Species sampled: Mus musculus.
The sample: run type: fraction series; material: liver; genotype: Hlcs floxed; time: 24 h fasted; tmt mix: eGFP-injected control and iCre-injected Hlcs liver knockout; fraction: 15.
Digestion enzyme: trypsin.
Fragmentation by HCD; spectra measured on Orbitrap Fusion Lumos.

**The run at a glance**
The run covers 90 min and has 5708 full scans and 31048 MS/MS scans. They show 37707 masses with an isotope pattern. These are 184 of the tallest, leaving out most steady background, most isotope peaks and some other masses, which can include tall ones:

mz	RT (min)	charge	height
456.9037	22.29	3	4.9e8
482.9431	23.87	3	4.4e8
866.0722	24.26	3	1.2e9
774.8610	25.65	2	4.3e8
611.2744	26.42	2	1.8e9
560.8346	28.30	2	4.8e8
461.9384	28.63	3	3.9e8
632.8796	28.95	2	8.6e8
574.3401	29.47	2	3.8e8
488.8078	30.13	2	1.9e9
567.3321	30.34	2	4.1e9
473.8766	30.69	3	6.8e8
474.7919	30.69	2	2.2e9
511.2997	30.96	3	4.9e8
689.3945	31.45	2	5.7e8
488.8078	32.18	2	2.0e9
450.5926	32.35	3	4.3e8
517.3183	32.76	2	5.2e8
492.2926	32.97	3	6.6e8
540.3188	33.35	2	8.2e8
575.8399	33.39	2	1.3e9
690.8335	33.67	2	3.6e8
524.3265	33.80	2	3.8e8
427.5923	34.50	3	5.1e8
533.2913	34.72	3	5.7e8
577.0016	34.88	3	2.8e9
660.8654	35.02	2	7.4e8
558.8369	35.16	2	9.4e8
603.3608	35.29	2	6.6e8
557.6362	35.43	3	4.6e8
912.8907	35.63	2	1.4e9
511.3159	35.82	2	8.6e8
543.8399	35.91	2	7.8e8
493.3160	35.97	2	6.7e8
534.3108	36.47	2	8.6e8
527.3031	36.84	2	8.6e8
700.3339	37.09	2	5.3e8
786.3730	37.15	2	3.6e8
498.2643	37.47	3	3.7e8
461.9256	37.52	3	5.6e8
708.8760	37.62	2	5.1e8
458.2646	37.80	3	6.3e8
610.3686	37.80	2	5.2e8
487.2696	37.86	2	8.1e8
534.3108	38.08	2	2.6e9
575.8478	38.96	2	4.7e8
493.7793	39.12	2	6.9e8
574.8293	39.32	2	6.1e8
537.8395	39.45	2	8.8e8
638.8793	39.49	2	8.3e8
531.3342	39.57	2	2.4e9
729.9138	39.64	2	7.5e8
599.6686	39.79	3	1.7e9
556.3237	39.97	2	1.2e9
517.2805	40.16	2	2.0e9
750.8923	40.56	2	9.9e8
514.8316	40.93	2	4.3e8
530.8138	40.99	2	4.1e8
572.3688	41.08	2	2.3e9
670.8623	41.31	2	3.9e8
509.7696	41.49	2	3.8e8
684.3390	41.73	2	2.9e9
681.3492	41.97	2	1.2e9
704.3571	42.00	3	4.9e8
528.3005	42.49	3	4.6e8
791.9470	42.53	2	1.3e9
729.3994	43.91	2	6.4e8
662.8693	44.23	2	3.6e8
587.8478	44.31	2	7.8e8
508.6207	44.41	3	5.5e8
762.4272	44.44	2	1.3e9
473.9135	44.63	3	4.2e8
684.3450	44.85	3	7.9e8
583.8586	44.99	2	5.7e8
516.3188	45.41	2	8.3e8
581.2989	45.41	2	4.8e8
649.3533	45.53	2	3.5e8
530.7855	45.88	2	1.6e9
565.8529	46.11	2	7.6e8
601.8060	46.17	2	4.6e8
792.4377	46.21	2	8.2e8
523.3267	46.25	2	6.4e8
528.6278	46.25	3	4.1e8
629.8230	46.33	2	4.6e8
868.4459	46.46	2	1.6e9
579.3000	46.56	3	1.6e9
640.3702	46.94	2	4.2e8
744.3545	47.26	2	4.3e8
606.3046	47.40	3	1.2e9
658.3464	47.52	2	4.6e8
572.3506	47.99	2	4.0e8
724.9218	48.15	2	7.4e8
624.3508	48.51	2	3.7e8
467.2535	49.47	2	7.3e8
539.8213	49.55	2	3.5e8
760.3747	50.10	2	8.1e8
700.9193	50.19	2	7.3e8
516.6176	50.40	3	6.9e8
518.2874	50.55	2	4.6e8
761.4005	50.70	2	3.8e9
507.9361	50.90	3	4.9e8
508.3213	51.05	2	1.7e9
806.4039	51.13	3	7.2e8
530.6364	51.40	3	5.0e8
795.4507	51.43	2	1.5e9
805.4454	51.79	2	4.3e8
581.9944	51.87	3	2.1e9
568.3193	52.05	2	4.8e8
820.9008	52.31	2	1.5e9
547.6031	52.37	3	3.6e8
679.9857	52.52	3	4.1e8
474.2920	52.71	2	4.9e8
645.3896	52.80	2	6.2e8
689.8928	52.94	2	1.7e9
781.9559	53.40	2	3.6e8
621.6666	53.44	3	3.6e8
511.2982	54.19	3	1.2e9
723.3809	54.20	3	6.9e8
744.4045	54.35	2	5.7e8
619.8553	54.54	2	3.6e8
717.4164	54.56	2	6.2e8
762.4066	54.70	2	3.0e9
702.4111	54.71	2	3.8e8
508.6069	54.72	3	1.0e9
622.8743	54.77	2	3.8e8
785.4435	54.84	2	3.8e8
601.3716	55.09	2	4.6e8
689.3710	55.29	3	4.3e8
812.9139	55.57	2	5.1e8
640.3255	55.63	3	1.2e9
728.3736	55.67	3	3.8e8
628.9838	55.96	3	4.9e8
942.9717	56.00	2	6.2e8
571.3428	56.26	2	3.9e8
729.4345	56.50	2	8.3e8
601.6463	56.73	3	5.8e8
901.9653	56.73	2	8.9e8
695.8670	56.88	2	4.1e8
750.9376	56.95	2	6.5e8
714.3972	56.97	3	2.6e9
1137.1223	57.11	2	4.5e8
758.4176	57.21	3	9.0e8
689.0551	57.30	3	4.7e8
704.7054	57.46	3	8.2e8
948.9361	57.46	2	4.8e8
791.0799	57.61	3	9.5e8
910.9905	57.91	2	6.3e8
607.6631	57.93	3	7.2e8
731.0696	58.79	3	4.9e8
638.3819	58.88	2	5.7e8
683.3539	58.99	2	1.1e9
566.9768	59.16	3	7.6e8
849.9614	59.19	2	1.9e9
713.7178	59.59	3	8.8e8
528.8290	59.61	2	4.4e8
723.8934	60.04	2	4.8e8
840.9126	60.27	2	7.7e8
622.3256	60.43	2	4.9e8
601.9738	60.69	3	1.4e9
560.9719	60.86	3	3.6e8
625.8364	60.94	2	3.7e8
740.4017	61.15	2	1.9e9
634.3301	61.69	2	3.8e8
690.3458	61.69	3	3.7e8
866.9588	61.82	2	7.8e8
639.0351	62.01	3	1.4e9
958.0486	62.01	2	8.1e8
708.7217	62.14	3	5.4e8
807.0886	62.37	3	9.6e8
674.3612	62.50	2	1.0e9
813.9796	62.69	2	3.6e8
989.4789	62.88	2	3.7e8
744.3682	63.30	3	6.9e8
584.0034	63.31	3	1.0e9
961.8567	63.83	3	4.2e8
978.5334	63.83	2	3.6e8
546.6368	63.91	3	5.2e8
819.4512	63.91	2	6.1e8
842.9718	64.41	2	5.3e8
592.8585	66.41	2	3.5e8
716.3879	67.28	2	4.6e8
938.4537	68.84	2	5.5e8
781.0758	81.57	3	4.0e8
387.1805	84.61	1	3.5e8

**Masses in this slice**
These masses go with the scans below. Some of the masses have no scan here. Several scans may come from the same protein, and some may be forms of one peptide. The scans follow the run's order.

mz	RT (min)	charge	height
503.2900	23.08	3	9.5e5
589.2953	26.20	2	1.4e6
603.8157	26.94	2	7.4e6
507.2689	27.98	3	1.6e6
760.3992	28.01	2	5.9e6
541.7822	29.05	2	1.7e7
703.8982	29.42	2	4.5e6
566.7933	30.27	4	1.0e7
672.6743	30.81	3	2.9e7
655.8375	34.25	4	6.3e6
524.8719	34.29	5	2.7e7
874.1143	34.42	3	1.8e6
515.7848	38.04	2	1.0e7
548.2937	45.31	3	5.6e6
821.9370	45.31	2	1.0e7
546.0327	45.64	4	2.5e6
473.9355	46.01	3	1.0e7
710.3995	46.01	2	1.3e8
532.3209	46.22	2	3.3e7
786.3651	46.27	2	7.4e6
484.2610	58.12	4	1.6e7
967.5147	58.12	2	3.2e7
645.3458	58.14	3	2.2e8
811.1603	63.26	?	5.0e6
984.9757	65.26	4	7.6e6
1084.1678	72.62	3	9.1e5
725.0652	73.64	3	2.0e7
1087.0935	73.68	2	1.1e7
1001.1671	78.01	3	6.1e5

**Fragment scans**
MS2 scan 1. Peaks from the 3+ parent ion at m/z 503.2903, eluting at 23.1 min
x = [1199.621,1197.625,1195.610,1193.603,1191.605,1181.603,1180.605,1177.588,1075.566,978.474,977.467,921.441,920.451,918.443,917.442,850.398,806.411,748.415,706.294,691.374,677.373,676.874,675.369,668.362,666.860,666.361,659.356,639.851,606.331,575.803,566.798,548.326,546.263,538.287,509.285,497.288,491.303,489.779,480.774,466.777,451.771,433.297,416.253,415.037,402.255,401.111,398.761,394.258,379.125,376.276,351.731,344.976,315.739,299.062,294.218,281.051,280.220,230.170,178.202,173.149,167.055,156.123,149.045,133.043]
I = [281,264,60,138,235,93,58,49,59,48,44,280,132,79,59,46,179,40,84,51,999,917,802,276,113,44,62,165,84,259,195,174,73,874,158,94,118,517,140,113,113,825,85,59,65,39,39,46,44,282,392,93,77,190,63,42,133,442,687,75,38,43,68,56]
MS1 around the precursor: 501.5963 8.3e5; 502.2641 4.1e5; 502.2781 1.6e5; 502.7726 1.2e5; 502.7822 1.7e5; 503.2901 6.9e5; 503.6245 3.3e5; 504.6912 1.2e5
Annotated peaks: {"376.276": "y1", "491.303": "y2", "606.331": "y3", "850.398": "y5", "921.441": "y6", "294.218": "b1^2", "394.258": "b3^2", "451.771": "b4^2", "509.285": "b5^2", "566.798": "b6^2", "497.288": "p-18^3", "230.170": "whole tag"}
Putative IDs:
- [TMT6plex]-K[TMT6plex]AEDDDK[TMT6plex] (confidence 90%)

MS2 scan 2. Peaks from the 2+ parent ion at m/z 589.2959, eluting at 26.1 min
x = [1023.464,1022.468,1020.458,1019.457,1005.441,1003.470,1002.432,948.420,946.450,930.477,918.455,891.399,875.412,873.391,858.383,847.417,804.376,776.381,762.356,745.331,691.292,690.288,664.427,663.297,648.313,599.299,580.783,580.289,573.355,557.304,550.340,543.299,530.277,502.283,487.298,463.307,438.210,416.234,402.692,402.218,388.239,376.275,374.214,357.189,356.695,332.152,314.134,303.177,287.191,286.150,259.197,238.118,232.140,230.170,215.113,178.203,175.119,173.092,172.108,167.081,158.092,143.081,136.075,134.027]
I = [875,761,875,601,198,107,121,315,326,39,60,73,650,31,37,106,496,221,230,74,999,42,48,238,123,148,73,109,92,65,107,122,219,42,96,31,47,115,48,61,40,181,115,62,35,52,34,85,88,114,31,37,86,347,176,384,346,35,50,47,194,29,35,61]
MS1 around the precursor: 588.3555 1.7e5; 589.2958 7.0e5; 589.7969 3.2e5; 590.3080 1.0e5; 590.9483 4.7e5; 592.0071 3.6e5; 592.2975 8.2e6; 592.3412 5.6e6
Annotated peaks: {"175.119": "y1", "232.140": "y2", "303.177": "y3", "374.214": "y4", "487.298": "y5", "762.356": "y7", "891.399": "y8", "287.191": "b1", "416.234": "b2", "691.292": "b4", "804.376": "b5", "875.412": "b6", "946.450": "b7", "1003.470": "b8", "158.092": "y1-17", "215.113": "y2-17", "286.150": "y3-17", "357.189": "y4-17", "745.331": "y7-17", "873.391": "y8-18", "858.383": "b6-17", "259.197": "a1", "388.239": "a2", "663.297": "a4", "776.381": "a5", "847.417": "a6", "918.455": "a7", "580.289": "p-18^2", "580.783": "p-17^2", "143.081": "int(AA)", "230.170": "whole tag"}
Putative IDs:
- [TMT6plex]-GEN[Deamidated]C[Carbamidomethyl]IAAGR (confidence 75%)
- another sequence or form (confidence 25%)

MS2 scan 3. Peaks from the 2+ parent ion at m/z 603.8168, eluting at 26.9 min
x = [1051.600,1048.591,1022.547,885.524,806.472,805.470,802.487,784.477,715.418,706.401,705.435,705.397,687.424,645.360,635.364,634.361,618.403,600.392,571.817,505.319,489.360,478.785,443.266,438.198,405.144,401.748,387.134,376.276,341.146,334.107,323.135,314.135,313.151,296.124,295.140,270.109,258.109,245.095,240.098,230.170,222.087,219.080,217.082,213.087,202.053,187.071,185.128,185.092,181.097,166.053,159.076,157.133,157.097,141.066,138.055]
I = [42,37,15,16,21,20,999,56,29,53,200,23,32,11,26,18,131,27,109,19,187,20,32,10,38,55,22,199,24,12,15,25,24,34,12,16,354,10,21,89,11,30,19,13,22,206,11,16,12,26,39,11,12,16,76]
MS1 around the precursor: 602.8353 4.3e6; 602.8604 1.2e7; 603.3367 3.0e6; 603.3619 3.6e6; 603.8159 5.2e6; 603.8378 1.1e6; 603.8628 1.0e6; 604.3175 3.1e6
Annotated peaks: {"376.276": "y1", "489.360": "y2", "618.403": "y3", "705.435": "y4", "802.487": "y5", "401.748": "y5^2", "187.071": "b2", "258.109": "b3", "405.144": "b4", "600.392": "y3-18", "687.424": "y4-18", "784.477": "y5-18", "885.524": "y6-64", "240.098": "b3-18", "341.146": "b4-64", "387.134": "b4-18", "438.198": "b5-64", "159.076": "a2", "571.817": "p-64^2", "157.097": "int(PS-28)", "185.092": "int(PS)", "217.082": "int(SE)", "219.080": "int(AM[Oxidation])", "245.095": "int(M[Oxidation]P)", "296.124": "int(PSE-18)", "314.135": "int(PSE)", "230.170": "whole tag"}
Putative IDs:
- GEAM[Oxidation]PSELK[TMT6plex] (confidence 99%)

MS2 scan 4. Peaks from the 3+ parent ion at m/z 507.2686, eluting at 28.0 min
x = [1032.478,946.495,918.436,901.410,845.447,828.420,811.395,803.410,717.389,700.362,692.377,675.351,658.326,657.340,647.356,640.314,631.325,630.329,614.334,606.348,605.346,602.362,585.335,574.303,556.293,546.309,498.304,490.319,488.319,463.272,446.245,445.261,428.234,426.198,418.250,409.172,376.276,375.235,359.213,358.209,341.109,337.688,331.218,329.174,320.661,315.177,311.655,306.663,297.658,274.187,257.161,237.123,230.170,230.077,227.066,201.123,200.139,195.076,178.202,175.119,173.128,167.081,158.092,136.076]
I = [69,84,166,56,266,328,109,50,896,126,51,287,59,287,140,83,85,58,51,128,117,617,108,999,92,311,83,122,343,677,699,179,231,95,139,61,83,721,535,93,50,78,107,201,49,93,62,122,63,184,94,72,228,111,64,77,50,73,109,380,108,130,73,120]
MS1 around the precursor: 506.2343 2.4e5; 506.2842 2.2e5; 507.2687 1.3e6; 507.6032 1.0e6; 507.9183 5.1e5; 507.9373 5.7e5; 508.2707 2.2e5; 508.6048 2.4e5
Annotated peaks: {"175.119": "y1", "274.187": "y2", "375.235": "y3", "488.319": "y4", "602.362": "y5", "717.389": "y6", "845.447": "y7", "946.495": "y8", "359.213": "b1", "446.245": "b2", "574.303": "b3", "675.351": "b4", "803.410": "b5", "918.436": "b6", "1032.478": "b7", "158.092": "y1-17", "257.161": "y2-17", "358.209": "y3-17", "585.335": "y5-17", "700.362": "y6-17", "828.420": "y7-17", "428.234": "b2-18", "556.293": "b3-18", "657.340": "b4-18", "658.326": "b4-17", "901.410": "b6-17", "331.218": "a1", "418.250": "a2", "546.309": "a3", "647.356": "a4", "173.128": "int(TV-28)", "201.123": "int(TV)", "230.077": "int(DN)", "230.170": "whole tag"}
Putative IDs:
- [TMT6plex]-ESQTQDNITVR (confidence 99%)

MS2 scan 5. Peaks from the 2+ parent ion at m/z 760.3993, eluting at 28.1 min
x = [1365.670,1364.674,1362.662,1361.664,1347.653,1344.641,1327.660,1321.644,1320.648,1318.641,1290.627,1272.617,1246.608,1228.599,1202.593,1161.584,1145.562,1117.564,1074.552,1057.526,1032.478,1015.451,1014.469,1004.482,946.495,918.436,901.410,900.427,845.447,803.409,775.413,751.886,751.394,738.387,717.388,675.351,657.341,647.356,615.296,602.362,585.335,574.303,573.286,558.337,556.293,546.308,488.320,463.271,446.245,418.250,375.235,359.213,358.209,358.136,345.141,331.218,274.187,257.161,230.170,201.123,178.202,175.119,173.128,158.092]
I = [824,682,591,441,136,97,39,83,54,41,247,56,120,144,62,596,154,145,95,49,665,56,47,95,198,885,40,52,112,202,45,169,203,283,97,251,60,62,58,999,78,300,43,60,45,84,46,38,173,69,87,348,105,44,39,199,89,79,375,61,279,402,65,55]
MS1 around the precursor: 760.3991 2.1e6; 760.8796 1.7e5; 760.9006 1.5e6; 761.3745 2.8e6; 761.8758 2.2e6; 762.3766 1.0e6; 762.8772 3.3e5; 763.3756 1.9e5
Same neutral mass as scan 4, at another charge and at about the same time. Recurring here: scan 4's y1, y2, y3, y4, y5, y6, y7 and y8.
Annotated peaks: {"175.119": "y1", "274.187": "y2", "375.235": "y3", "488.320": "y4", "602.362": "y5", "717.388": "y6", "845.447": "y7", "946.495": "y8", "1074.552": "y9", "1161.584": "y10", "359.213": "b1", "446.245": "b2", "574.303": "b3", "675.351": "b4", "803.409": "b5", "918.436": "b6", "1032.478": "b7", "1145.562": "b8", "1246.608": "b9", "158.092": "y1-17", "257.161": "y2-17", "358.209": "y3-17", "585.335": "y5-17", "1057.526": "y9-17", "556.293": "b3-18", "657.341": "b4-18", "900.427": "b6-18", "901.410": "b6-17", "1014.469": "b7-18", "1015.451": "b7-17", "1228.599": "b9-18", "1327.660": "b10-18", "331.218": "a1", "418.250": "a2", "546.308": "a3", "647.356": "a4", "775.413": "a5", "1004.482": "a7", "1117.564": "a8", "751.394": "p-18^2", "751.886": "p-17^2", "173.128": "int(TV-28)", "201.123": "int(TV)", "345.141": "int(TQD)", "358.136": "int(QDN)", "230.170": "whole tag"}
Putative IDs:
- [TMT6plex]-ESQTQDNITVR (confidence 99%)

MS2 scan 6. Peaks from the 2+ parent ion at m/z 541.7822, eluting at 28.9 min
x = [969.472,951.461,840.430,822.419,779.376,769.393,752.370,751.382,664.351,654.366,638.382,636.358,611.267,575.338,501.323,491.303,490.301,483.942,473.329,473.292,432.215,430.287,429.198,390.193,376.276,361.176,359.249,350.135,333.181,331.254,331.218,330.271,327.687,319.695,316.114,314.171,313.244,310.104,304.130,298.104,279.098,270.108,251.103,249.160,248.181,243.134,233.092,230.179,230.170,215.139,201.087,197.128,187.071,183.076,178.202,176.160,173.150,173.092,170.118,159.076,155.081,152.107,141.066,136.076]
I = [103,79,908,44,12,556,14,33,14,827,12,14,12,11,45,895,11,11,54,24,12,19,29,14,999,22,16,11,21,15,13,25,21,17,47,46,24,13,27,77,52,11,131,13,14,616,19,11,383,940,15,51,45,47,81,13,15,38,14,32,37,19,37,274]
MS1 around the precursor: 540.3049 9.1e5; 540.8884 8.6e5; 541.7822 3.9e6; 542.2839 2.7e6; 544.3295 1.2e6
Annotated peaks: {"376.276": "y1", "491.303": "y2", "654.366": "y3", "769.393": "y4", "840.430": "y5", "969.472": "y6", "243.134": "b2", "314.171": "b3", "429.198": "b4", "359.249": "y1-17", "473.292": "y2-18", "636.358": "y3-18", "751.382": "y4-18", "752.370": "y4-17", "822.419": "y5-18", "951.461": "y6-18", "215.139": "a2", "159.076": "int(AD-28)", "173.092": "int(EA-28)", "183.076": "int(EA-18)", "187.071": "int(AD)", "201.087": "int(EA)", "251.103": "int(DY-28)", "279.098": "int(DY)", "298.104": "int(EAD-18)", "316.114": "int(EAD)", "350.135": "int(ADY)", "136.076": "immonium Y", "230.170": "whole tag"}
Putative IDs:
- LEADYDK[TMT6plex] (confidence 99%)

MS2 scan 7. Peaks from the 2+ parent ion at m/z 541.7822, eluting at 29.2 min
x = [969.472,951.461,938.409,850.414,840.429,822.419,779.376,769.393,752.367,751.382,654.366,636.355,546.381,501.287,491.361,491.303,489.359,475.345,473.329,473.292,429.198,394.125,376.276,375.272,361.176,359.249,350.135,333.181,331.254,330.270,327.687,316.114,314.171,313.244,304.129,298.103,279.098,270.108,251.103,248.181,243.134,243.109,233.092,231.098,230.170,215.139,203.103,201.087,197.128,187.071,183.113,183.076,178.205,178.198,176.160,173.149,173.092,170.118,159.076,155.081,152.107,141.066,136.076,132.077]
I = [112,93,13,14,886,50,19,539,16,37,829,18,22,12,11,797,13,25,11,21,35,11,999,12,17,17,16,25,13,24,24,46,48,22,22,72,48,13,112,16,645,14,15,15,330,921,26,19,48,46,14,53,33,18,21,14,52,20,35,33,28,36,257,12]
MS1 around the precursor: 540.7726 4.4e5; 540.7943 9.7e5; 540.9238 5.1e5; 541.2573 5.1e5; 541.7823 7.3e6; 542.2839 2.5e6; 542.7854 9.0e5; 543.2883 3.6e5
Same precursor as scan 6 and at about the same time. The peaks in common include scan 6's b3, b4, y1, y2, y3, y4, y5 and y6.
Annotated peaks: {"376.276": "y1", "491.303": "y2", "654.366": "y3", "769.393": "y4", "840.429": "y5", "969.472": "y6", "243.134": "b2", "314.171": "b3", "429.198": "b4", "359.249": "y1-17", "473.292": "y2-18", "636.355": "y3-18", "751.382": "y4-18", "752.367": "y4-17", "822.419": "y5-18", "951.461": "y6-18", "215.139": "a2", "159.076": "int(AD-28)", "173.092": "int(EA-28)", "183.076": "int(EA-18)", "187.071": "int(AD)", "201.087": "int(EA)", "251.103": "int(DY-28)", "279.098": "int(DY)", "298.103": "int(EAD-18)", "316.114": "int(EAD)", "350.135": "int(ADY)", "394.125": "int(DYD)", "136.076": "immonium Y", "230.170": "whole tag"}
Putative IDs:
- LEADYDK[TMT6plex] (confidence 99%)

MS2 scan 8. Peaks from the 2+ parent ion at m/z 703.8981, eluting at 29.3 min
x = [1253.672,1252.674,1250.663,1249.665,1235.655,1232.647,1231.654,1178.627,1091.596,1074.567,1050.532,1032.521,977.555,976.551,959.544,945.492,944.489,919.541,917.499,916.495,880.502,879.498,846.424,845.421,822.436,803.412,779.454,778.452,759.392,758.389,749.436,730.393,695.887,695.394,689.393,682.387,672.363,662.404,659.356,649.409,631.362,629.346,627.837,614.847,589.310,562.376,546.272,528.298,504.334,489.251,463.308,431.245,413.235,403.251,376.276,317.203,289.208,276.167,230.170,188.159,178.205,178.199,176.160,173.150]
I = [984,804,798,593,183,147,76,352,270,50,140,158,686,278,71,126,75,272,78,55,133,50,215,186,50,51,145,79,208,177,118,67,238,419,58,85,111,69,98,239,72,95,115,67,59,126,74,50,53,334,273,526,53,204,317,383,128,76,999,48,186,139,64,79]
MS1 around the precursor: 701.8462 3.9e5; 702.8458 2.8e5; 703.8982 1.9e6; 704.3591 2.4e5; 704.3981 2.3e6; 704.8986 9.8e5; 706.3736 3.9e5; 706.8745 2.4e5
Annotated peaks: {"376.276": "y1", "463.308": "y2", "562.376": "y3", "649.409": "y4", "778.452": "y5", "879.498": "y6", "976.551": "y7", "317.203": "b1", "431.245": "b2", "528.298": "b3", "629.346": "b4", "758.389": "b5", "845.421": "b6", "944.489": "b7", "413.235": "b2-18", "289.208": "a1", "403.251": "a2", "730.393": "a5", "916.495": "a7", "230.170": "whole tag"}
Putative IDs:
- [TMT6plex]-SNPTESVSK[TMT6plex] (confidence 99%)
Further peaks fit a co-eluting peptide: [TMT6plex]-SGDGLSGTQK[TMT6plex]/2 at m/z 704.40, with b3 489.251, y2 504.334, b4 546.272, b5 659.356, y4 662.404, y5 749.436, b7 803.412, y7 919.541, b9 1032.521, y9 1091.596

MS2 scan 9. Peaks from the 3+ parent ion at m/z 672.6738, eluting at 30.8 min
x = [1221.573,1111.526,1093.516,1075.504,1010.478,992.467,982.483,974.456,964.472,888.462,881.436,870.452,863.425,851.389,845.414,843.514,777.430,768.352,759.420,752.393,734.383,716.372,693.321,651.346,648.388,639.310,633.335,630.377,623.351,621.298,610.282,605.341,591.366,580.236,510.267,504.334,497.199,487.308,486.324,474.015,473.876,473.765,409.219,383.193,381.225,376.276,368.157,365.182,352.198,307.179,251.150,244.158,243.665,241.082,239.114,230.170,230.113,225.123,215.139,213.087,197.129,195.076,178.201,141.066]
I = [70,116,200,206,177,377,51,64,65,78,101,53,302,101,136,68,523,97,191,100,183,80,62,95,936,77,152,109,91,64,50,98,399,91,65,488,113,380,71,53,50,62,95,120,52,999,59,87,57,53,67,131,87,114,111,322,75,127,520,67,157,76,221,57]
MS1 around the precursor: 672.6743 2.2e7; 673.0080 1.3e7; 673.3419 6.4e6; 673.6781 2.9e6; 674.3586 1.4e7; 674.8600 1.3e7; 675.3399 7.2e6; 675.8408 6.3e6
Annotated peaks: {"376.276": "y1", "504.334": "y2", "591.366": "y3", "648.388": "y4", "777.430": "y5", "651.346": "b6", "752.393": "b7", "881.436": "b8", "1010.478": "b9", "1111.526": "b10", "486.324": "y2-18", "487.308": "y2-17", "244.158": "y2-17^2", "630.377": "y4-18", "759.420": "y5-18", "888.462": "y6-17", "225.123": "b2-18", "383.193": "b4-18", "633.335": "b6-18", "734.383": "b7-18", "863.425": "b8-18", "992.467": "b9-18", "1093.516": "b10-18", "1221.573": "b11-18", "215.139": "a2", "623.351": "a6", "982.483": "a9", "230.113": "int(TQ)", "239.114": "int(HT)", "251.150": "int(LH)", "352.198": "int(TLH)", "368.157": "int(HTE)", "409.219": "int(GTLH)", "497.199": "int(HTEE)", "230.170": "whole tag"}
Putative IDs:
- ELGTLHTEETQEGSQK[TMT6plex] (confidence 99%)

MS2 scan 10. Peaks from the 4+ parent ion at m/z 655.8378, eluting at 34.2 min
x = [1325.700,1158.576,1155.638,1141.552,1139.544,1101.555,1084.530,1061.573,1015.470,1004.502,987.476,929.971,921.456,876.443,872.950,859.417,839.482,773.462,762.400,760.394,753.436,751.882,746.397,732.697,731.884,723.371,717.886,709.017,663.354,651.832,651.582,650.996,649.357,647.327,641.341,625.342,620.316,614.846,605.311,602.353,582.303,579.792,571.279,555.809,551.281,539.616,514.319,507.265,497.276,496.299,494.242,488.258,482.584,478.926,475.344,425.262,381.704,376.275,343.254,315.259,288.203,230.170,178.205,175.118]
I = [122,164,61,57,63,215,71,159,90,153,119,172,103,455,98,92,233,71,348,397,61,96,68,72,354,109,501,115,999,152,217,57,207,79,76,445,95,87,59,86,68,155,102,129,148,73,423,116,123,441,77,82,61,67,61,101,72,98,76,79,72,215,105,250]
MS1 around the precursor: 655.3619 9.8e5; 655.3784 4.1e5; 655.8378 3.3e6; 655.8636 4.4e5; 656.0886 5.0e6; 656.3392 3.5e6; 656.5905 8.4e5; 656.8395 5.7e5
Annotated peaks: {"175.118": "y1", "288.203": "y2", "425.262": "y3", "496.299": "y4", "625.342": "y5", "762.400": "y6", "381.704": "y6^2", "876.443": "y7", "1004.502": "y8", "1101.555": "y9", "551.281": "y9^2", "1158.576": "y10", "579.792": "y10^2", "1139.544": "y20^2", "343.254": "b1", "514.319": "b3", "839.482": "b6", "555.809": "b8^2", "1325.700": "b10", "663.354": "b10^2", "731.884": "b11^2", "488.258": "b11^3", "760.394": "b12^2", "507.265": "b12^3", "539.616": "b13^3", "872.950": "b14^2", "582.303": "b14^3", "929.971": "b15^2", "620.316": "b15^3", "709.017": "b17^3", "732.697": "b18^3", "859.417": "y7-17", "987.476": "y8-17", "494.242": "y8-17^2", "1084.530": "y9-17", "1141.552": "y10-17", "571.279": "y10-17^2", "723.371": "b11-17^2", "751.882": "b12-17^2", "921.456": "b15-17^2", "315.259": "a1", "651.582": "p-17^4", "230.170": "whole tag", "651.832": "p-17^4 iso1"}
Putative IDs:
- [TMT6plex]-IGNPLDRDTNHGPQNHEAHLR (confidence 99%)

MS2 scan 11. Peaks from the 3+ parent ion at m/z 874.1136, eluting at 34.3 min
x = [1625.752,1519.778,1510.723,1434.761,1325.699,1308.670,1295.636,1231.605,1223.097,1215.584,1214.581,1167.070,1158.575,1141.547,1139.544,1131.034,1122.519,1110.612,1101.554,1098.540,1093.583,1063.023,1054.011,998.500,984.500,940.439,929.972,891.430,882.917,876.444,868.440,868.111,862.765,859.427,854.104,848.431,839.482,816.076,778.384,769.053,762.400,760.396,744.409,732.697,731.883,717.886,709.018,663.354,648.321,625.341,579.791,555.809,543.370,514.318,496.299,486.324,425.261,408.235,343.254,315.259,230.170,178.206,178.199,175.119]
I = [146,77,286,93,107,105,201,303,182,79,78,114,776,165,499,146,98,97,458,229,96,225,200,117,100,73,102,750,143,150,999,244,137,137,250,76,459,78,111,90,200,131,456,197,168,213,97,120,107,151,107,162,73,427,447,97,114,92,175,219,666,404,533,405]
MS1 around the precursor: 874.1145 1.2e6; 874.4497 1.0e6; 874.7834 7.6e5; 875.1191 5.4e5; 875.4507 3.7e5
Same neutral mass as scan 10, at another charge and at about the same time. Shared peaks include scan 10's y4, y5, y6, y7, y9, y10, y10^2 and y20^2.
Annotated peaks: {"175.119": "y1", "425.261": "y3", "496.299": "y4", "625.341": "y5", "762.400": "y6", "876.444": "y7", "1101.554": "y9", "1158.575": "y10", "579.791": "y10^2", "1295.636": "y11", "648.321": "y11^2", "1510.723": "y13", "1625.752": "y14", "891.430": "y15^2", "1054.011": "y18^2", "1139.544": "y20^2", "343.254": "b1", "514.318": "b3", "839.482": "b6", "1110.612": "b8", "555.809": "b8^2", "1325.699": "b10", "663.354": "b10^2", "731.883": "b11^2", "1519.778": "b12", "760.396": "b12^2", "929.972": "b15^2", "998.500": "b16^2", "1063.023": "b17^2", "1098.540": "b18^2", "1167.070": "b19^2", "408.235": "y3-17", "1141.547": "y10-17", "882.917": "y15-17^2", "940.439": "y16-17^2", "1131.034": "y20-17^2", "1093.583": "b8-17", "1308.670": "b10-17", "315.259": "a1", "486.324": "a3", "868.111": "p-18^3", "868.440": "p-17^3", "230.170": "whole tag"}
Putative IDs:
- [TMT6plex]-IGNPLDRDTNHGPQNHEAHLR (confidence 99%)

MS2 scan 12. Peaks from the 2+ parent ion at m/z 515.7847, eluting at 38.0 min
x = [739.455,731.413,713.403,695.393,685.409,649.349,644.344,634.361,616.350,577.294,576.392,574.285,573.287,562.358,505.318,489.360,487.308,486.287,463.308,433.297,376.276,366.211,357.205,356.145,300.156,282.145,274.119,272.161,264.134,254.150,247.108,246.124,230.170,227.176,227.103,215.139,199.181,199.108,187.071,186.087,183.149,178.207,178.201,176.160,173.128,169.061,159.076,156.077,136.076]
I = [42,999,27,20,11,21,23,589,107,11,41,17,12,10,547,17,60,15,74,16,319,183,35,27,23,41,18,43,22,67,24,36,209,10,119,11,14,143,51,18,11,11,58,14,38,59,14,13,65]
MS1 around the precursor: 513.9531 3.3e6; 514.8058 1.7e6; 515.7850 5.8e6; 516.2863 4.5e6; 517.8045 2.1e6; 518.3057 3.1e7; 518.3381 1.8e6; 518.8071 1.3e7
Annotated peaks: {"376.276": "y1", "505.318": "y2", "634.361": "y3", "731.413": "y4", "366.211": "y4^2", "187.071": "b2", "300.156": "b3", "487.308": "y2-18", "616.350": "y3-18", "713.403": "y4-18", "357.205": "y4-18^2", "169.061": "b2-18", "282.145": "b3-18", "159.076": "a2", "272.161": "a3", "199.108": "int(PE-28)", "227.103": "int(PE)", "356.145": "int(PEE)", "230.170": "whole tag"}
Putative IDs:
- [Acetyl]-GSLPEEK[TMT6plex] (confidence 98%)

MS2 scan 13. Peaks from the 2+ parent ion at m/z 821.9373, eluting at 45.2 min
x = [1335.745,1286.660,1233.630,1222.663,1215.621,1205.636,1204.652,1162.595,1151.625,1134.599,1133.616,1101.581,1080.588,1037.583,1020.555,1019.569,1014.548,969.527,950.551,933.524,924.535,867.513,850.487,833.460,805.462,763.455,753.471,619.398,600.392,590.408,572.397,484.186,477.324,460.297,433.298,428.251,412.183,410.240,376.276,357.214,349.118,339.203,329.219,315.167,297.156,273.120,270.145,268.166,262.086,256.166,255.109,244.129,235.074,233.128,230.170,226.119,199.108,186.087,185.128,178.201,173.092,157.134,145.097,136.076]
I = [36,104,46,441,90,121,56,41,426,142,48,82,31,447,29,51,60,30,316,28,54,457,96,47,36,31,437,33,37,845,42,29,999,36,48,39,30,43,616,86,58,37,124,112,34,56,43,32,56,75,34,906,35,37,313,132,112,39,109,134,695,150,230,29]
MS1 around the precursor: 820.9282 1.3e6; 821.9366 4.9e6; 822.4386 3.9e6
Annotated peaks: {"376.276": "y1", "477.324": "y2", "590.408": "y3", "753.471": "y4", "867.513": "y5", "1014.548": "y6", "1101.581": "y7", "1215.621": "y8", "1286.660": "y9", "173.092": "b2", "244.129": "b3", "357.214": "b4", "428.251": "b5", "460.297": "y2-17", "572.397": "y3-18", "850.487": "y5-17", "950.551": "y6-64", "1037.583": "y7-64", "1151.625": "y8-64", "1222.663": "y9-64", "1335.745": "y10-64", "226.119": "b3-18", "339.203": "b4-18", "410.240": "b5-18", "145.097": "a2", "329.219": "a4", "157.134": "int(AI-28)", "185.128": "int(AI)", "186.087": "int(AN)", "235.074": "int(SM[Oxidation])", "255.109": "int(ANS-18)", "256.166": "int(AAI)", "262.086": "int(M[Oxidation]N)", "273.120": "int(ANS)", "349.118": "int(NSM[Oxidation])", "136.076": "immonium Y", "230.170": "whole tag"}
Putative IDs:
- TAAIANSM[Oxidation]NYLTK[TMT6plex] (confidence 99%)

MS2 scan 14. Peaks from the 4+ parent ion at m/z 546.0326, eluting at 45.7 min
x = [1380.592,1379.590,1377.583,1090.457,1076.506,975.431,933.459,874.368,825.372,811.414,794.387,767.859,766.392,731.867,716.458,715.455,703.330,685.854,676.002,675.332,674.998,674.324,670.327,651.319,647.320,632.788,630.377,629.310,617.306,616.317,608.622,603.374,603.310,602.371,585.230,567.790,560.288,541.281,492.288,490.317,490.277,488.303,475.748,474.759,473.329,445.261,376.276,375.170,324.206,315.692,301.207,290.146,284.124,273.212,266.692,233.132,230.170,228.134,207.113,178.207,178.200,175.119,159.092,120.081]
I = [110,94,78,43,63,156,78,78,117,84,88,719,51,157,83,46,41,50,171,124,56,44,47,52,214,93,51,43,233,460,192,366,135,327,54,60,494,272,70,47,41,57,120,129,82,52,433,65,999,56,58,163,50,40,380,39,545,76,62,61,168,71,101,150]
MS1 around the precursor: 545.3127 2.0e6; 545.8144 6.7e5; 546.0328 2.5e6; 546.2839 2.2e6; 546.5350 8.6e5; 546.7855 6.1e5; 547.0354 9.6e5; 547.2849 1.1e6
Annotated peaks: {"376.276": "y1", "266.692": "y2^2", "324.206": "y3^2", "474.759": "y5^2", "567.790": "y7^2", "616.317": "y8^2", "811.414": "y11^2", "541.281": "y11^3", "301.207": "b1", "445.261": "b3", "560.288": "b4", "647.320": "b5", "794.387": "b6", "475.748": "b7^2", "617.306": "b10^2", "767.859": "b12^2", "825.372": "b13^2", "630.377": "y3-17", "315.692": "y3-17^2", "685.854": "y9-17^2", "629.310": "b5-18", "933.459": "b7-17", "273.212": "a1", "766.392": "a6", "284.124": "int(PGE)", "585.230": "int(PGEWD)", "120.081": "immonium F", "159.092": "immonium W", "230.170": "whole tag"}
Putative IDs:
- [TMT6plex]-AGSDSFRPGEWDDRK[TMT6plex] (confidence 99%)

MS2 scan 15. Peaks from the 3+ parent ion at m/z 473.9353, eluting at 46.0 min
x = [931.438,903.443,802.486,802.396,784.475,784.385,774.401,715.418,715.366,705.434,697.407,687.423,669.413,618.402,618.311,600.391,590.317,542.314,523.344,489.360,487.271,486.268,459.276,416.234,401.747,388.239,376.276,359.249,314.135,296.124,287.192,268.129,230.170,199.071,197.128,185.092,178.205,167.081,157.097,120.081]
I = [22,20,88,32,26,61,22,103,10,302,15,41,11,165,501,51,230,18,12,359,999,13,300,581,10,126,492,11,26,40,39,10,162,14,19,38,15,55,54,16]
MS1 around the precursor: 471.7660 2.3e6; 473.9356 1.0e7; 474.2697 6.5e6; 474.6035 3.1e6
Against scan 3, the neutral mass is about 213.17 Da heavier. Shared peaks include that scan's y1, y2, y3, y4, y5 and y5^2. Moved by the same mass: scan 3's b4 to 618.311.
Annotated peaks: {"376.276": "y1", "489.360": "y2", "618.402": "y3", "705.434": "y4", "802.486": "y5", "401.747": "y5^2", "287.192": "b1", "416.234": "b2", "487.271": "b3", "618.311": "b4", "715.366": "b5", "802.396": "b6", "931.438": "b7", "359.249": "y1-17", "600.391": "y3-18", "687.423": "y4-18", "784.475": "y5-18", "784.385": "b6-18", "388.239": "a2", "459.276": "a3", "590.317": "a4", "774.401": "a6", "903.443": "a7", "157.097": "int(PS-28)", "167.081": "int(PS-18)", "185.092": "int(PS)", "296.124": "int(PSE-18)", "314.135": "int(PSE)", "230.170": "whole tag"}
Putative IDs:
- [TMT6plex]-GEAMPSELK[TMT6plex] (confidence 99%)

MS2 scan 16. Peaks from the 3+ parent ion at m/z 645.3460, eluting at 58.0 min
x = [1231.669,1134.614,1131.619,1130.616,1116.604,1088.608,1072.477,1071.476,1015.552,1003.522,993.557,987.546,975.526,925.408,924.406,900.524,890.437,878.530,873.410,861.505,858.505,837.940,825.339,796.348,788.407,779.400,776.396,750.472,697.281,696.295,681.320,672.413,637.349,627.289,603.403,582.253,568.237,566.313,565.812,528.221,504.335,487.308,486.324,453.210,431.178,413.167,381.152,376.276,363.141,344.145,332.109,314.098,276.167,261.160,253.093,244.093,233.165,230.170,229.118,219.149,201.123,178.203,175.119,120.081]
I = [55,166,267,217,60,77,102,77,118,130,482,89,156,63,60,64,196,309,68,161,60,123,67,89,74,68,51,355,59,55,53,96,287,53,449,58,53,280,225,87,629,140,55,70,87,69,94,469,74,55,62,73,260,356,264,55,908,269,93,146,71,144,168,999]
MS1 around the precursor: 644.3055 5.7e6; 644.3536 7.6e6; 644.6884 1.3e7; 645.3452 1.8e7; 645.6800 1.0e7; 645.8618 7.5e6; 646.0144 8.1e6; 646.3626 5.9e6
Annotated peaks: {"376.276": "y1", "504.335": "y2", "603.403": "y3", "750.472": "y4", "878.530": "y5", "993.557": "y6", "1130.616": "y7", "565.812": "y7^2", "261.160": "b2", "486.324": "y2-18", "487.308": "y2-17", "861.505": "y5-17", "233.165": "a2", "201.123": "int(SI)", "229.118": "int(VE)", "244.093": "int(DQ)", "253.093": "int(HD)", "314.098": "int(EDS-18)", "332.109": "int(EDS)", "344.145": "int(VED)", "381.152": "int(HDQ)", "431.178": "int(VEDS)", "453.210": "int(DSIH)", "528.221": "int(HDQF)", "120.081": "immonium F", "230.170": "whole tag", "566.313": "y7^2 iso1", "1131.619": "y7 iso1"}
Putative IDs:
- LFVEDSIHDQFVQK[TMT6plex] (confidence 99%)

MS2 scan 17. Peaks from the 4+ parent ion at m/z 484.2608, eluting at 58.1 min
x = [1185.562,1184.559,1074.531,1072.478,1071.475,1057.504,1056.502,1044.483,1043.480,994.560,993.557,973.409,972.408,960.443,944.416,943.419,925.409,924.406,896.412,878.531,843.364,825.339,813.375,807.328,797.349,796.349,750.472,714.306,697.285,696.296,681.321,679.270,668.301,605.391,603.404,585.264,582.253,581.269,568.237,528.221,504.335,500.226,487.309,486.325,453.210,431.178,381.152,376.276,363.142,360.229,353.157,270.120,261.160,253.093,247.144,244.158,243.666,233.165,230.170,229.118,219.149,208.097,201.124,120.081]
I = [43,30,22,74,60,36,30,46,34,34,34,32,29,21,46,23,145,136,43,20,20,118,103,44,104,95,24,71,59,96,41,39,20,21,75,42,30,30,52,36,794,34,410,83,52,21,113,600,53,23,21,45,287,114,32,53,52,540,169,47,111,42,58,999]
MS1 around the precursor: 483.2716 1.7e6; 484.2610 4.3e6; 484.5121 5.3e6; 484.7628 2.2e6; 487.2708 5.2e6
The same neutral mass as scan 16, at another charge and at about the same time. The peaks in common include scan 16's b2, y1, y2, y3, y4, y5 and y6.
Annotated peaks: {"376.276": "y1", "504.335": "y2", "603.404": "y3", "750.472": "y4", "878.531": "y5", "993.557": "y6", "261.160": "b2", "360.229": "b3", "1056.502": "b9", "1184.559": "b10", "486.325": "y2-18", "487.309": "y2-17", "244.158": "y2-17^2", "233.165": "a2", "201.124": "int(SI)", "219.149": "int(FV-28)", "229.118": "int(VE)", "247.144": "int(FV)", "253.093": "int(HD)", "381.152": "int(HDQ)", "431.178": "int(VEDS)", "453.210": "int(DSIH)", "528.221": "int(HDQF)", "120.081": "immonium F", "230.170": "whole tag", "994.560": "y6 iso1", "1057.504": "b9 iso1", "1185.562": "b10 iso1"}
Putative IDs:
- LFVEDSIHDQFVQK[TMT6plex] (confidence 99%)

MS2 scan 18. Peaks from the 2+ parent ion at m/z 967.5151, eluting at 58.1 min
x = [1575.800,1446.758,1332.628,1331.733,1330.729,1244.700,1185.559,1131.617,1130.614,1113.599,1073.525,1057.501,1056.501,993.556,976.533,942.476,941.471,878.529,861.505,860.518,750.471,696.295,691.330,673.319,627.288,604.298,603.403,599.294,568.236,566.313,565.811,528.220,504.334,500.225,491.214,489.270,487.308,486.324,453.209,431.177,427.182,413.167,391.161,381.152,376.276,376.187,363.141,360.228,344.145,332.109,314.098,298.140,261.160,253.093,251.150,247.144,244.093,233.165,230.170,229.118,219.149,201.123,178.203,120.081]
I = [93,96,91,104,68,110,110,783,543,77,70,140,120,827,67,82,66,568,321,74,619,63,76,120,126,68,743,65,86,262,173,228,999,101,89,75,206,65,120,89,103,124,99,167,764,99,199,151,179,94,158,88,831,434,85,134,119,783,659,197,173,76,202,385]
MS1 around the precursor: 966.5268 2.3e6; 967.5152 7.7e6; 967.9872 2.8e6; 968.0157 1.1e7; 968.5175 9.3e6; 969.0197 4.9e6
The same neutral mass as scan 16, at another charge and at about the same time. Recurring here: that scan's y1, y2, y3, y4, y5, y6, y7 and y7^2.
Annotated peaks: {"376.276": "y1", "504.334": "y2", "603.403": "y3", "750.471": "y4", "878.529": "y5", "993.556": "y6", "1130.614": "y7", "565.811": "y7^2", "1330.729": "y9", "261.160": "b2", "360.228": "b3", "489.270": "b4", "604.298": "b5", "691.330": "b6", "941.471": "b8", "1056.501": "b9", "486.324": "y2-18", "487.308": "y2-17", "861.505": "y5-17", "976.533": "y6-17", "1113.599": "y7-17", "673.319": "b6-18", "233.165": "a2", "201.123": "int(SI)", "219.149": "int(FV-28)", "229.118": "int(VE)", "244.093": "int(DQ)", "247.144": "int(FV)", "251.150": "int(IH)", "253.093": "int(HD)", "314.098": "int(EDS-18)", "332.109": "int(EDS)", "344.145": "int(VED)", "376.187": "int(FVE)", "381.152": "int(HDQ)", "391.161": "int(DQF)", "431.177": "int(VEDS)", "453.209": "int(DSIH)", "491.214": "int(FVED)", "528.220": "int(HDQF)", "120.081": "immonium F", "230.170": "whole tag", "1057.501": "b9 iso1", "1331.733": "y9 iso1"}
Putative IDs:
- LFVEDSIHDQFVQK[TMT6plex] (confidence 99%)

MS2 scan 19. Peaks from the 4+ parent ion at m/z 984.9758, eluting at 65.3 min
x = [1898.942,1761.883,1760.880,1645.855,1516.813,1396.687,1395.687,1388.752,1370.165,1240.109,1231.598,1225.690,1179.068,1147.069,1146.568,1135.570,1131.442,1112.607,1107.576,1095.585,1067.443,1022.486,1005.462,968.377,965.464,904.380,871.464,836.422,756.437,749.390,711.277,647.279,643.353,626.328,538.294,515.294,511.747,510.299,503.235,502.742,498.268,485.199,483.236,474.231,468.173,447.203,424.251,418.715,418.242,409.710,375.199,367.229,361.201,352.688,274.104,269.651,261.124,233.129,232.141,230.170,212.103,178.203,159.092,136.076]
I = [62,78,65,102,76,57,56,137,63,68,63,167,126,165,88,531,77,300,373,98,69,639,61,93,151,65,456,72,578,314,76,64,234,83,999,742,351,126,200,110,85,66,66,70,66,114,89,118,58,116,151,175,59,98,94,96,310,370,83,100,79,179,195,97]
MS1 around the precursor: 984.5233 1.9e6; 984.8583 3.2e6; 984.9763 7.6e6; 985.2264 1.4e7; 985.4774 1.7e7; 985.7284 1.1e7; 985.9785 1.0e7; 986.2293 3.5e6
Annotated peaks: {"232.141": "y2", "418.242": "y4", "515.294": "y5", "643.353": "y6", "756.437": "y7", "871.464": "y8", "1112.607": "y10", "1225.690": "y11", "1388.752": "y12", "1516.813": "y13", "1645.855": "y14", "1760.880": "y15", "367.229": "b1", "424.251": "b2", "538.294": "b3", "269.651": "b3^2", "749.390": "b5", "375.199": "b5^2", "836.422": "b6", "418.715": "b6^2", "965.464": "b7", "483.236": "b7^2", "1022.486": "b8", "511.747": "b8^2", "1135.570": "b9", "1395.687": "b11", "498.268": "y5-17", "626.328": "y6-17", "1095.585": "y10-17", "409.710": "b6-18^2", "474.231": "b7-18^2", "1005.462": "b8-17", "502.742": "b8-18^2", "503.235": "b8-17^2", "510.299": "a3", "1107.576": "a9", "212.103": "int(NP)", "233.129": "int(PY-28)", "261.124": "int(PY)", "274.104": "int(SEG)", "447.203": "int(PYW)", "485.199": "int(PNSEG)", "711.277": "int(PVM[Oxidation]DHD)", "136.076": "immonium Y", "159.092": "immonium W", "230.170": "whole tag", "1396.687": "b11 iso1", "1761.883": "y15 iso1"}
Putative IDs:
- [TMT6plex]-HGNPNSEGLPYWPVM[Oxidation]DHDEQYLQLDIQPSVGR (confidence 98%)

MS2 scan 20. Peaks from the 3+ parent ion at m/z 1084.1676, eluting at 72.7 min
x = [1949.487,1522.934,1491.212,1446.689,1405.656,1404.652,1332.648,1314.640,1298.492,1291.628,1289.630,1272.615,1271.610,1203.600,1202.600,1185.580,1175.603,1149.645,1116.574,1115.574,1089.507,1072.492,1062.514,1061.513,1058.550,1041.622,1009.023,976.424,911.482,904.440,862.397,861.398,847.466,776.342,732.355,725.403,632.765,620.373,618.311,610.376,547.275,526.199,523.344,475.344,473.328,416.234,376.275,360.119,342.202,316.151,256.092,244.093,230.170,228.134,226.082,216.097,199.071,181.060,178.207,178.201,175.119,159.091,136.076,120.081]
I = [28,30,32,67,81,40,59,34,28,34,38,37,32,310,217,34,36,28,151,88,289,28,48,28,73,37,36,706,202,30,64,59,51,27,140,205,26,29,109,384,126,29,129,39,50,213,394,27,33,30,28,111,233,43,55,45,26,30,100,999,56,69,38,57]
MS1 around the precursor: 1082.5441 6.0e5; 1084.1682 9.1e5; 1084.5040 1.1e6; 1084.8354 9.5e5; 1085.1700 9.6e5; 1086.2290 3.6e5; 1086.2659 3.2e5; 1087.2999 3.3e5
Annotated peaks: {"376.275": "y1", "523.344": "y2", "610.376": "y3", "725.403": "y4", "911.482": "y5", "1058.550": "y6", "1115.574": "y7", "416.234": "b2", "547.275": "b3", "618.311": "b4", "732.355": "b5", "861.398": "b6", "976.424": "b7", "1089.507": "b8", "1202.600": "b9", "1289.630": "b10", "1404.652": "b11", "1271.610": "b10-18", "1061.513": "a8", "216.097": "int(TN)", "226.082": "int(NE-18)", "244.093": "int(NE)", "316.151": "int(LSD)", "342.202": "int(DLL)", "120.081": "immonium F", "159.091": "immonium W", "230.170": "whole tag", "862.397": "b6 iso1", "1203.600": "b9 iso1", "1272.615": "b10-18 iso1"}
Putative IDs:
- [TMT6plex]-ADMANEDLLSDGTNENESGFWDSFK[TMT6plex] (confidence 99%)

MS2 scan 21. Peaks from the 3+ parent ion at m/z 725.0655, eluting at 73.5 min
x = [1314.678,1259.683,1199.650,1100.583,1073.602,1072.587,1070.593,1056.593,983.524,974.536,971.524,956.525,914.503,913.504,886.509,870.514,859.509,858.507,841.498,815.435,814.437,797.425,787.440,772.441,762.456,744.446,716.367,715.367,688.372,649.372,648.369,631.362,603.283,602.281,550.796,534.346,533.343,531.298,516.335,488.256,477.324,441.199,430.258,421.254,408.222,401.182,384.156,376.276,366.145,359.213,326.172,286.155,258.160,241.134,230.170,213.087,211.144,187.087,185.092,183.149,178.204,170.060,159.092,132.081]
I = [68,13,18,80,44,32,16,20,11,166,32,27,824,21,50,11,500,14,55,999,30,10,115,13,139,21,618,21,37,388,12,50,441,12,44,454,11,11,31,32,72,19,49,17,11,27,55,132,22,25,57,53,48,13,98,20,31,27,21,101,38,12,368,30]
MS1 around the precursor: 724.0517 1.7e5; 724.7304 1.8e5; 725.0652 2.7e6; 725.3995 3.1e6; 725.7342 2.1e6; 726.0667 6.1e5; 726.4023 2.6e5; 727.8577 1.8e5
Annotated peaks: {"376.276": "y1", "477.324": "y2", "534.346": "y3", "649.372": "y4", "762.456": "y5", "859.509": "y6", "430.258": "y6^2", "974.536": "y7", "1073.602": "y8", "1259.683": "y9", "359.213": "b1", "488.256": "b2", "603.283": "b3", "716.367": "b4", "815.435": "b5", "914.503": "b6", "1100.583": "b7", "1199.650": "b8", "1314.678": "b9", "516.335": "y3-18", "631.362": "y4-18", "744.446": "y5-18", "841.498": "y6-18", "421.254": "y6-18^2", "956.525": "y7-18", "797.425": "b5-18", "688.372": "a4", "787.440": "a5", "886.509": "a6", "1072.587": "a7", "183.149": "int(PL-28)", "185.092": "int(DP-28)", "211.144": "int(PL)", "213.087": "int(DP)", "258.160": "int(VW-28)", "286.155": "int(VW)", "326.172": "int(DPL)", "401.182": "int(WVD)", "441.199": "int(DPLD)", "159.092": "immonium W", "230.170": "whole tag"}
Putative IDs:
- [TMT6plex]-EEDLVVWVDPLDGTK[TMT6plex] (confidence 99%)

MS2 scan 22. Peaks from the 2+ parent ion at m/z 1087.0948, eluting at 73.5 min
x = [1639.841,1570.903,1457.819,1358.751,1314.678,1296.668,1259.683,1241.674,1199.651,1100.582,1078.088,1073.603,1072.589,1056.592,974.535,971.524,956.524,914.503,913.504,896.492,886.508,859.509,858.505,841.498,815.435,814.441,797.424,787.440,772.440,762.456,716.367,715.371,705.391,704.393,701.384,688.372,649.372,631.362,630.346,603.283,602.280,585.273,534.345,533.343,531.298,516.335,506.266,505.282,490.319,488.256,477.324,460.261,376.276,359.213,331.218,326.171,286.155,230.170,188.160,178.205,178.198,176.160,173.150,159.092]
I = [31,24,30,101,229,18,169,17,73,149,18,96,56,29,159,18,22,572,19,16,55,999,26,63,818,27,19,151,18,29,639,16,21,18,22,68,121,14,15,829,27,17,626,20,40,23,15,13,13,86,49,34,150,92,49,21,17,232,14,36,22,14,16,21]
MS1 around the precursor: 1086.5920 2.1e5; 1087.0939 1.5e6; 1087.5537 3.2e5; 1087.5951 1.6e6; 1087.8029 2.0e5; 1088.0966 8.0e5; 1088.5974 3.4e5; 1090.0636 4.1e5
Same neutral mass as scan 21, at another charge and at about the same time. Shared peaks include scan 21's y2, y3, y4, y5, y6, y7, y8 and y9.
Annotated peaks: {"376.276": "y1", "477.324": "y2", "534.345": "y3", "649.372": "y4", "762.456": "y5", "859.509": "y6", "974.535": "y7", "1073.603": "y8", "1259.683": "y9", "630.346": "y9^2", "1358.751": "y10", "1457.819": "y11", "1570.903": "y12", "359.213": "b1", "488.256": "b2", "603.283": "b3", "716.367": "b4", "815.435": "b5", "914.503": "b6", "1100.582": "b7", "1199.651": "b8", "1314.678": "b9", "1639.841": "b12", "516.335": "y3-18", "631.362": "y4-18", "841.498": "y6-18", "956.524": "y7-18", "1241.674": "y9-18", "585.273": "b3-18", "797.424": "b5-18", "896.492": "b6-18", "1296.668": "b9-18", "331.218": "a1", "460.261": "a2", "688.372": "a4", "787.440": "a5", "886.508": "a6", "1072.589": "a7", "1078.088": "p-18^2", "286.155": "int(VW)", "326.171": "int(DPL)", "159.092": "immonium W", "230.170": "whole tag"}
Putative IDs:
- [TMT6plex]-EEDLVVWVDPLDGTK[TMT6plex] (confidence 99%)

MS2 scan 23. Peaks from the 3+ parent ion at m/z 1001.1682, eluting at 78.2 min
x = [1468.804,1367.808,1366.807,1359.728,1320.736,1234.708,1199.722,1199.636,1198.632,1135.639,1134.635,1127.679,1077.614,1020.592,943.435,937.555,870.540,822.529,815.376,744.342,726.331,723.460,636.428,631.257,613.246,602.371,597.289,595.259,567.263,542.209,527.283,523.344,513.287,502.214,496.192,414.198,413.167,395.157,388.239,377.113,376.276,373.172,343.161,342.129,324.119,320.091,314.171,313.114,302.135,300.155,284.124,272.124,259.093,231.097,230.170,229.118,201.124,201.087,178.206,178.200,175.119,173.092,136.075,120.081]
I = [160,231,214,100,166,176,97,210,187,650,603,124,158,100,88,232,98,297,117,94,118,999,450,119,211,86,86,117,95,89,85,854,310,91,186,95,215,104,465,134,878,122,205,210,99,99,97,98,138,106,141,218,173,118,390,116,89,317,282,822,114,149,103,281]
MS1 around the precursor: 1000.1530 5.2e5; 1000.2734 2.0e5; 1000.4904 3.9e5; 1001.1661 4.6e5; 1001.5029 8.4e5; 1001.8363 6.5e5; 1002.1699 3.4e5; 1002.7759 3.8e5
Annotated peaks: {"376.276": "y1", "523.344": "y2", "636.428": "y3", "723.460": "y4", "822.529": "y5", "937.555": "y6", "1198.632": "y9", "259.093": "b2", "631.257": "b6", "744.342": "b7", "815.376": "b8", "943.435": "b10", "1020.592": "y7-64", "1077.614": "y8-64", "1134.635": "y9-64", "1320.736": "y11-64", "342.129": "b3-18", "413.167": "b4-18", "542.209": "b5-18", "613.246": "b6-18", "726.331": "b7-18", "231.097": "a2", "272.124": "int(AEA)", "284.124": "int(ETA-18)", "300.155": "int(DIA)", "302.135": "int(ETA)", "314.171": "int(EAL)", "320.091": "int(GM[Oxidation]D)", "343.161": "int(AGVD)", "373.172": "int(TAEA)", "377.113": "int(GGM[Oxidation]D)", "120.081": "immonium F", "230.170": "whole tag", "1135.639": "y9-64 iso1", "1199.636": "y9 iso1"}
Putative IDs:
- EETAEALAAGVDIAEFSVGGM[Oxidation]DVSLFK[TMT6plex] (confidence 90%)

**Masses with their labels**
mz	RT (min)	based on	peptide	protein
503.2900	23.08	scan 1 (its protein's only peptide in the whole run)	[TMT6plex]-K[TMT6plex]AEDDDK[TMT6plex]	Leo1 (rests on one peptide)
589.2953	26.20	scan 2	[TMT6plex]-GEN[Deamidated]C[Carbamidomethyl]IAAGR (uncertain)	Aldh1l1 (or a close relative), if the peptide is right
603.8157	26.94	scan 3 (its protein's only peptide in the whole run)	GEAM[Oxidation]PSELK[TMT6plex]	Grhpr (rests on one peptide)
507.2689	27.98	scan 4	[TMT6plex]-ESQTQDNITVR	Upf1
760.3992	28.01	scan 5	[TMT6plex]-ESQTQDNITVR	Upf1
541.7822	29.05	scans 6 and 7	LEADYDK[TMT6plex]	Upf1
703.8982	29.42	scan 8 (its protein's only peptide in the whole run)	[TMT6plex]-SNPTESVSK[TMT6plex]	Mospd2 (rests on one peptide)
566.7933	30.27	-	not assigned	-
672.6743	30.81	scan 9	ELGTLHTEETQEGSQK[TMT6plex]	Uggt1
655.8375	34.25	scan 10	[TMT6plex]-IGNPLDRDTNHGPQNHEAHLR	Aldh1l1
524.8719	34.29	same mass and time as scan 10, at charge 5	[TMT6plex]-IGNPLDRDTNHGPQNHEAHLR	Aldh1l1
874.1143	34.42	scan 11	[TMT6plex]-IGNPLDRDTNHGPQNHEAHLR	Aldh1l1
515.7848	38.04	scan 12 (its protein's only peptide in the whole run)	[Acetyl]-GSLPEEK[TMT6plex]	Acox3 (rests on one peptide)
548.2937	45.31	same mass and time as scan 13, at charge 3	TAAIANSM[Oxidation]NYLTK[TMT6plex]	Uggt1
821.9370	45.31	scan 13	TAAIANSM[Oxidation]NYLTK[TMT6plex]	Uggt1
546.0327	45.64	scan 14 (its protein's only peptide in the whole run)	[TMT6plex]-AGSDSFRPGEWDDRK[TMT6plex]	Tmbim1 (rests on one peptide)
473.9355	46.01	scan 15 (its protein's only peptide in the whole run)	[TMT6plex]-GEAMPSELK[TMT6plex]	Grhpr (rests on one peptide)
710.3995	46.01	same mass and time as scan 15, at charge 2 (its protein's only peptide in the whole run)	[TMT6plex]-GEAMPSELK[TMT6plex]	Grhpr (rests on one peptide)
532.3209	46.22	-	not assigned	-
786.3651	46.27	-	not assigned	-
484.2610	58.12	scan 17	LFVEDSIHDQFVQK[TMT6plex]	Aldh1l1
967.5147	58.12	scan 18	LFVEDSIHDQFVQK[TMT6plex]	Aldh1l1
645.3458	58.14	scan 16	LFVEDSIHDQFVQK[TMT6plex]	Aldh1l1
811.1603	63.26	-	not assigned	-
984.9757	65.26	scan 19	[TMT6plex]-HGNPNSEGLPYWPVM[Oxidation]DHDEQYLQLDIQPSVGR	Ces2e
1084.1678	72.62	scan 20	[TMT6plex]-ADMANEDLLSDGTNENESGFWDSFK[TMT6plex]	Uggt1
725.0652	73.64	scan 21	[TMT6plex]-EEDLVVWVDPLDGTK[TMT6plex]	Bpnt1
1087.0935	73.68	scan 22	[TMT6plex]-EEDLVVWVDPLDGTK[TMT6plex]	Bpnt1
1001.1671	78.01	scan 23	EETAEALAAGVDIAEFSVGGM[Oxidation]DVSLFK[TMT6plex]	Uggt1

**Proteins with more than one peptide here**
- Scans 4, 5, 6 and 7: 2 peptides of Regulator of nonsense transcripts 1 (Upf1, Q9EPU0). These scans cover residues 307-313 and 317-327 of its 1124 residues.
- Scans 9, 13, 20 and 23: 4 peptides of UDP-glucose:glycoprotein glucosyltransferase 1 (Uggt1, Q6P5E4). These scans cover residues 732-744, 836-862, 1213-1237 and 1532-1547 of its 1551 residues.
- Scans 10, 11, 16, 17 and 18: 2 peptides of Cytosolic 10-formyltetrahydrofolate dehydrogenase (Aldh1l1, Q8R0Y6). These scans cover residues 713-726 and 736-756 of its 902 residues. Scan 2 may belong here too.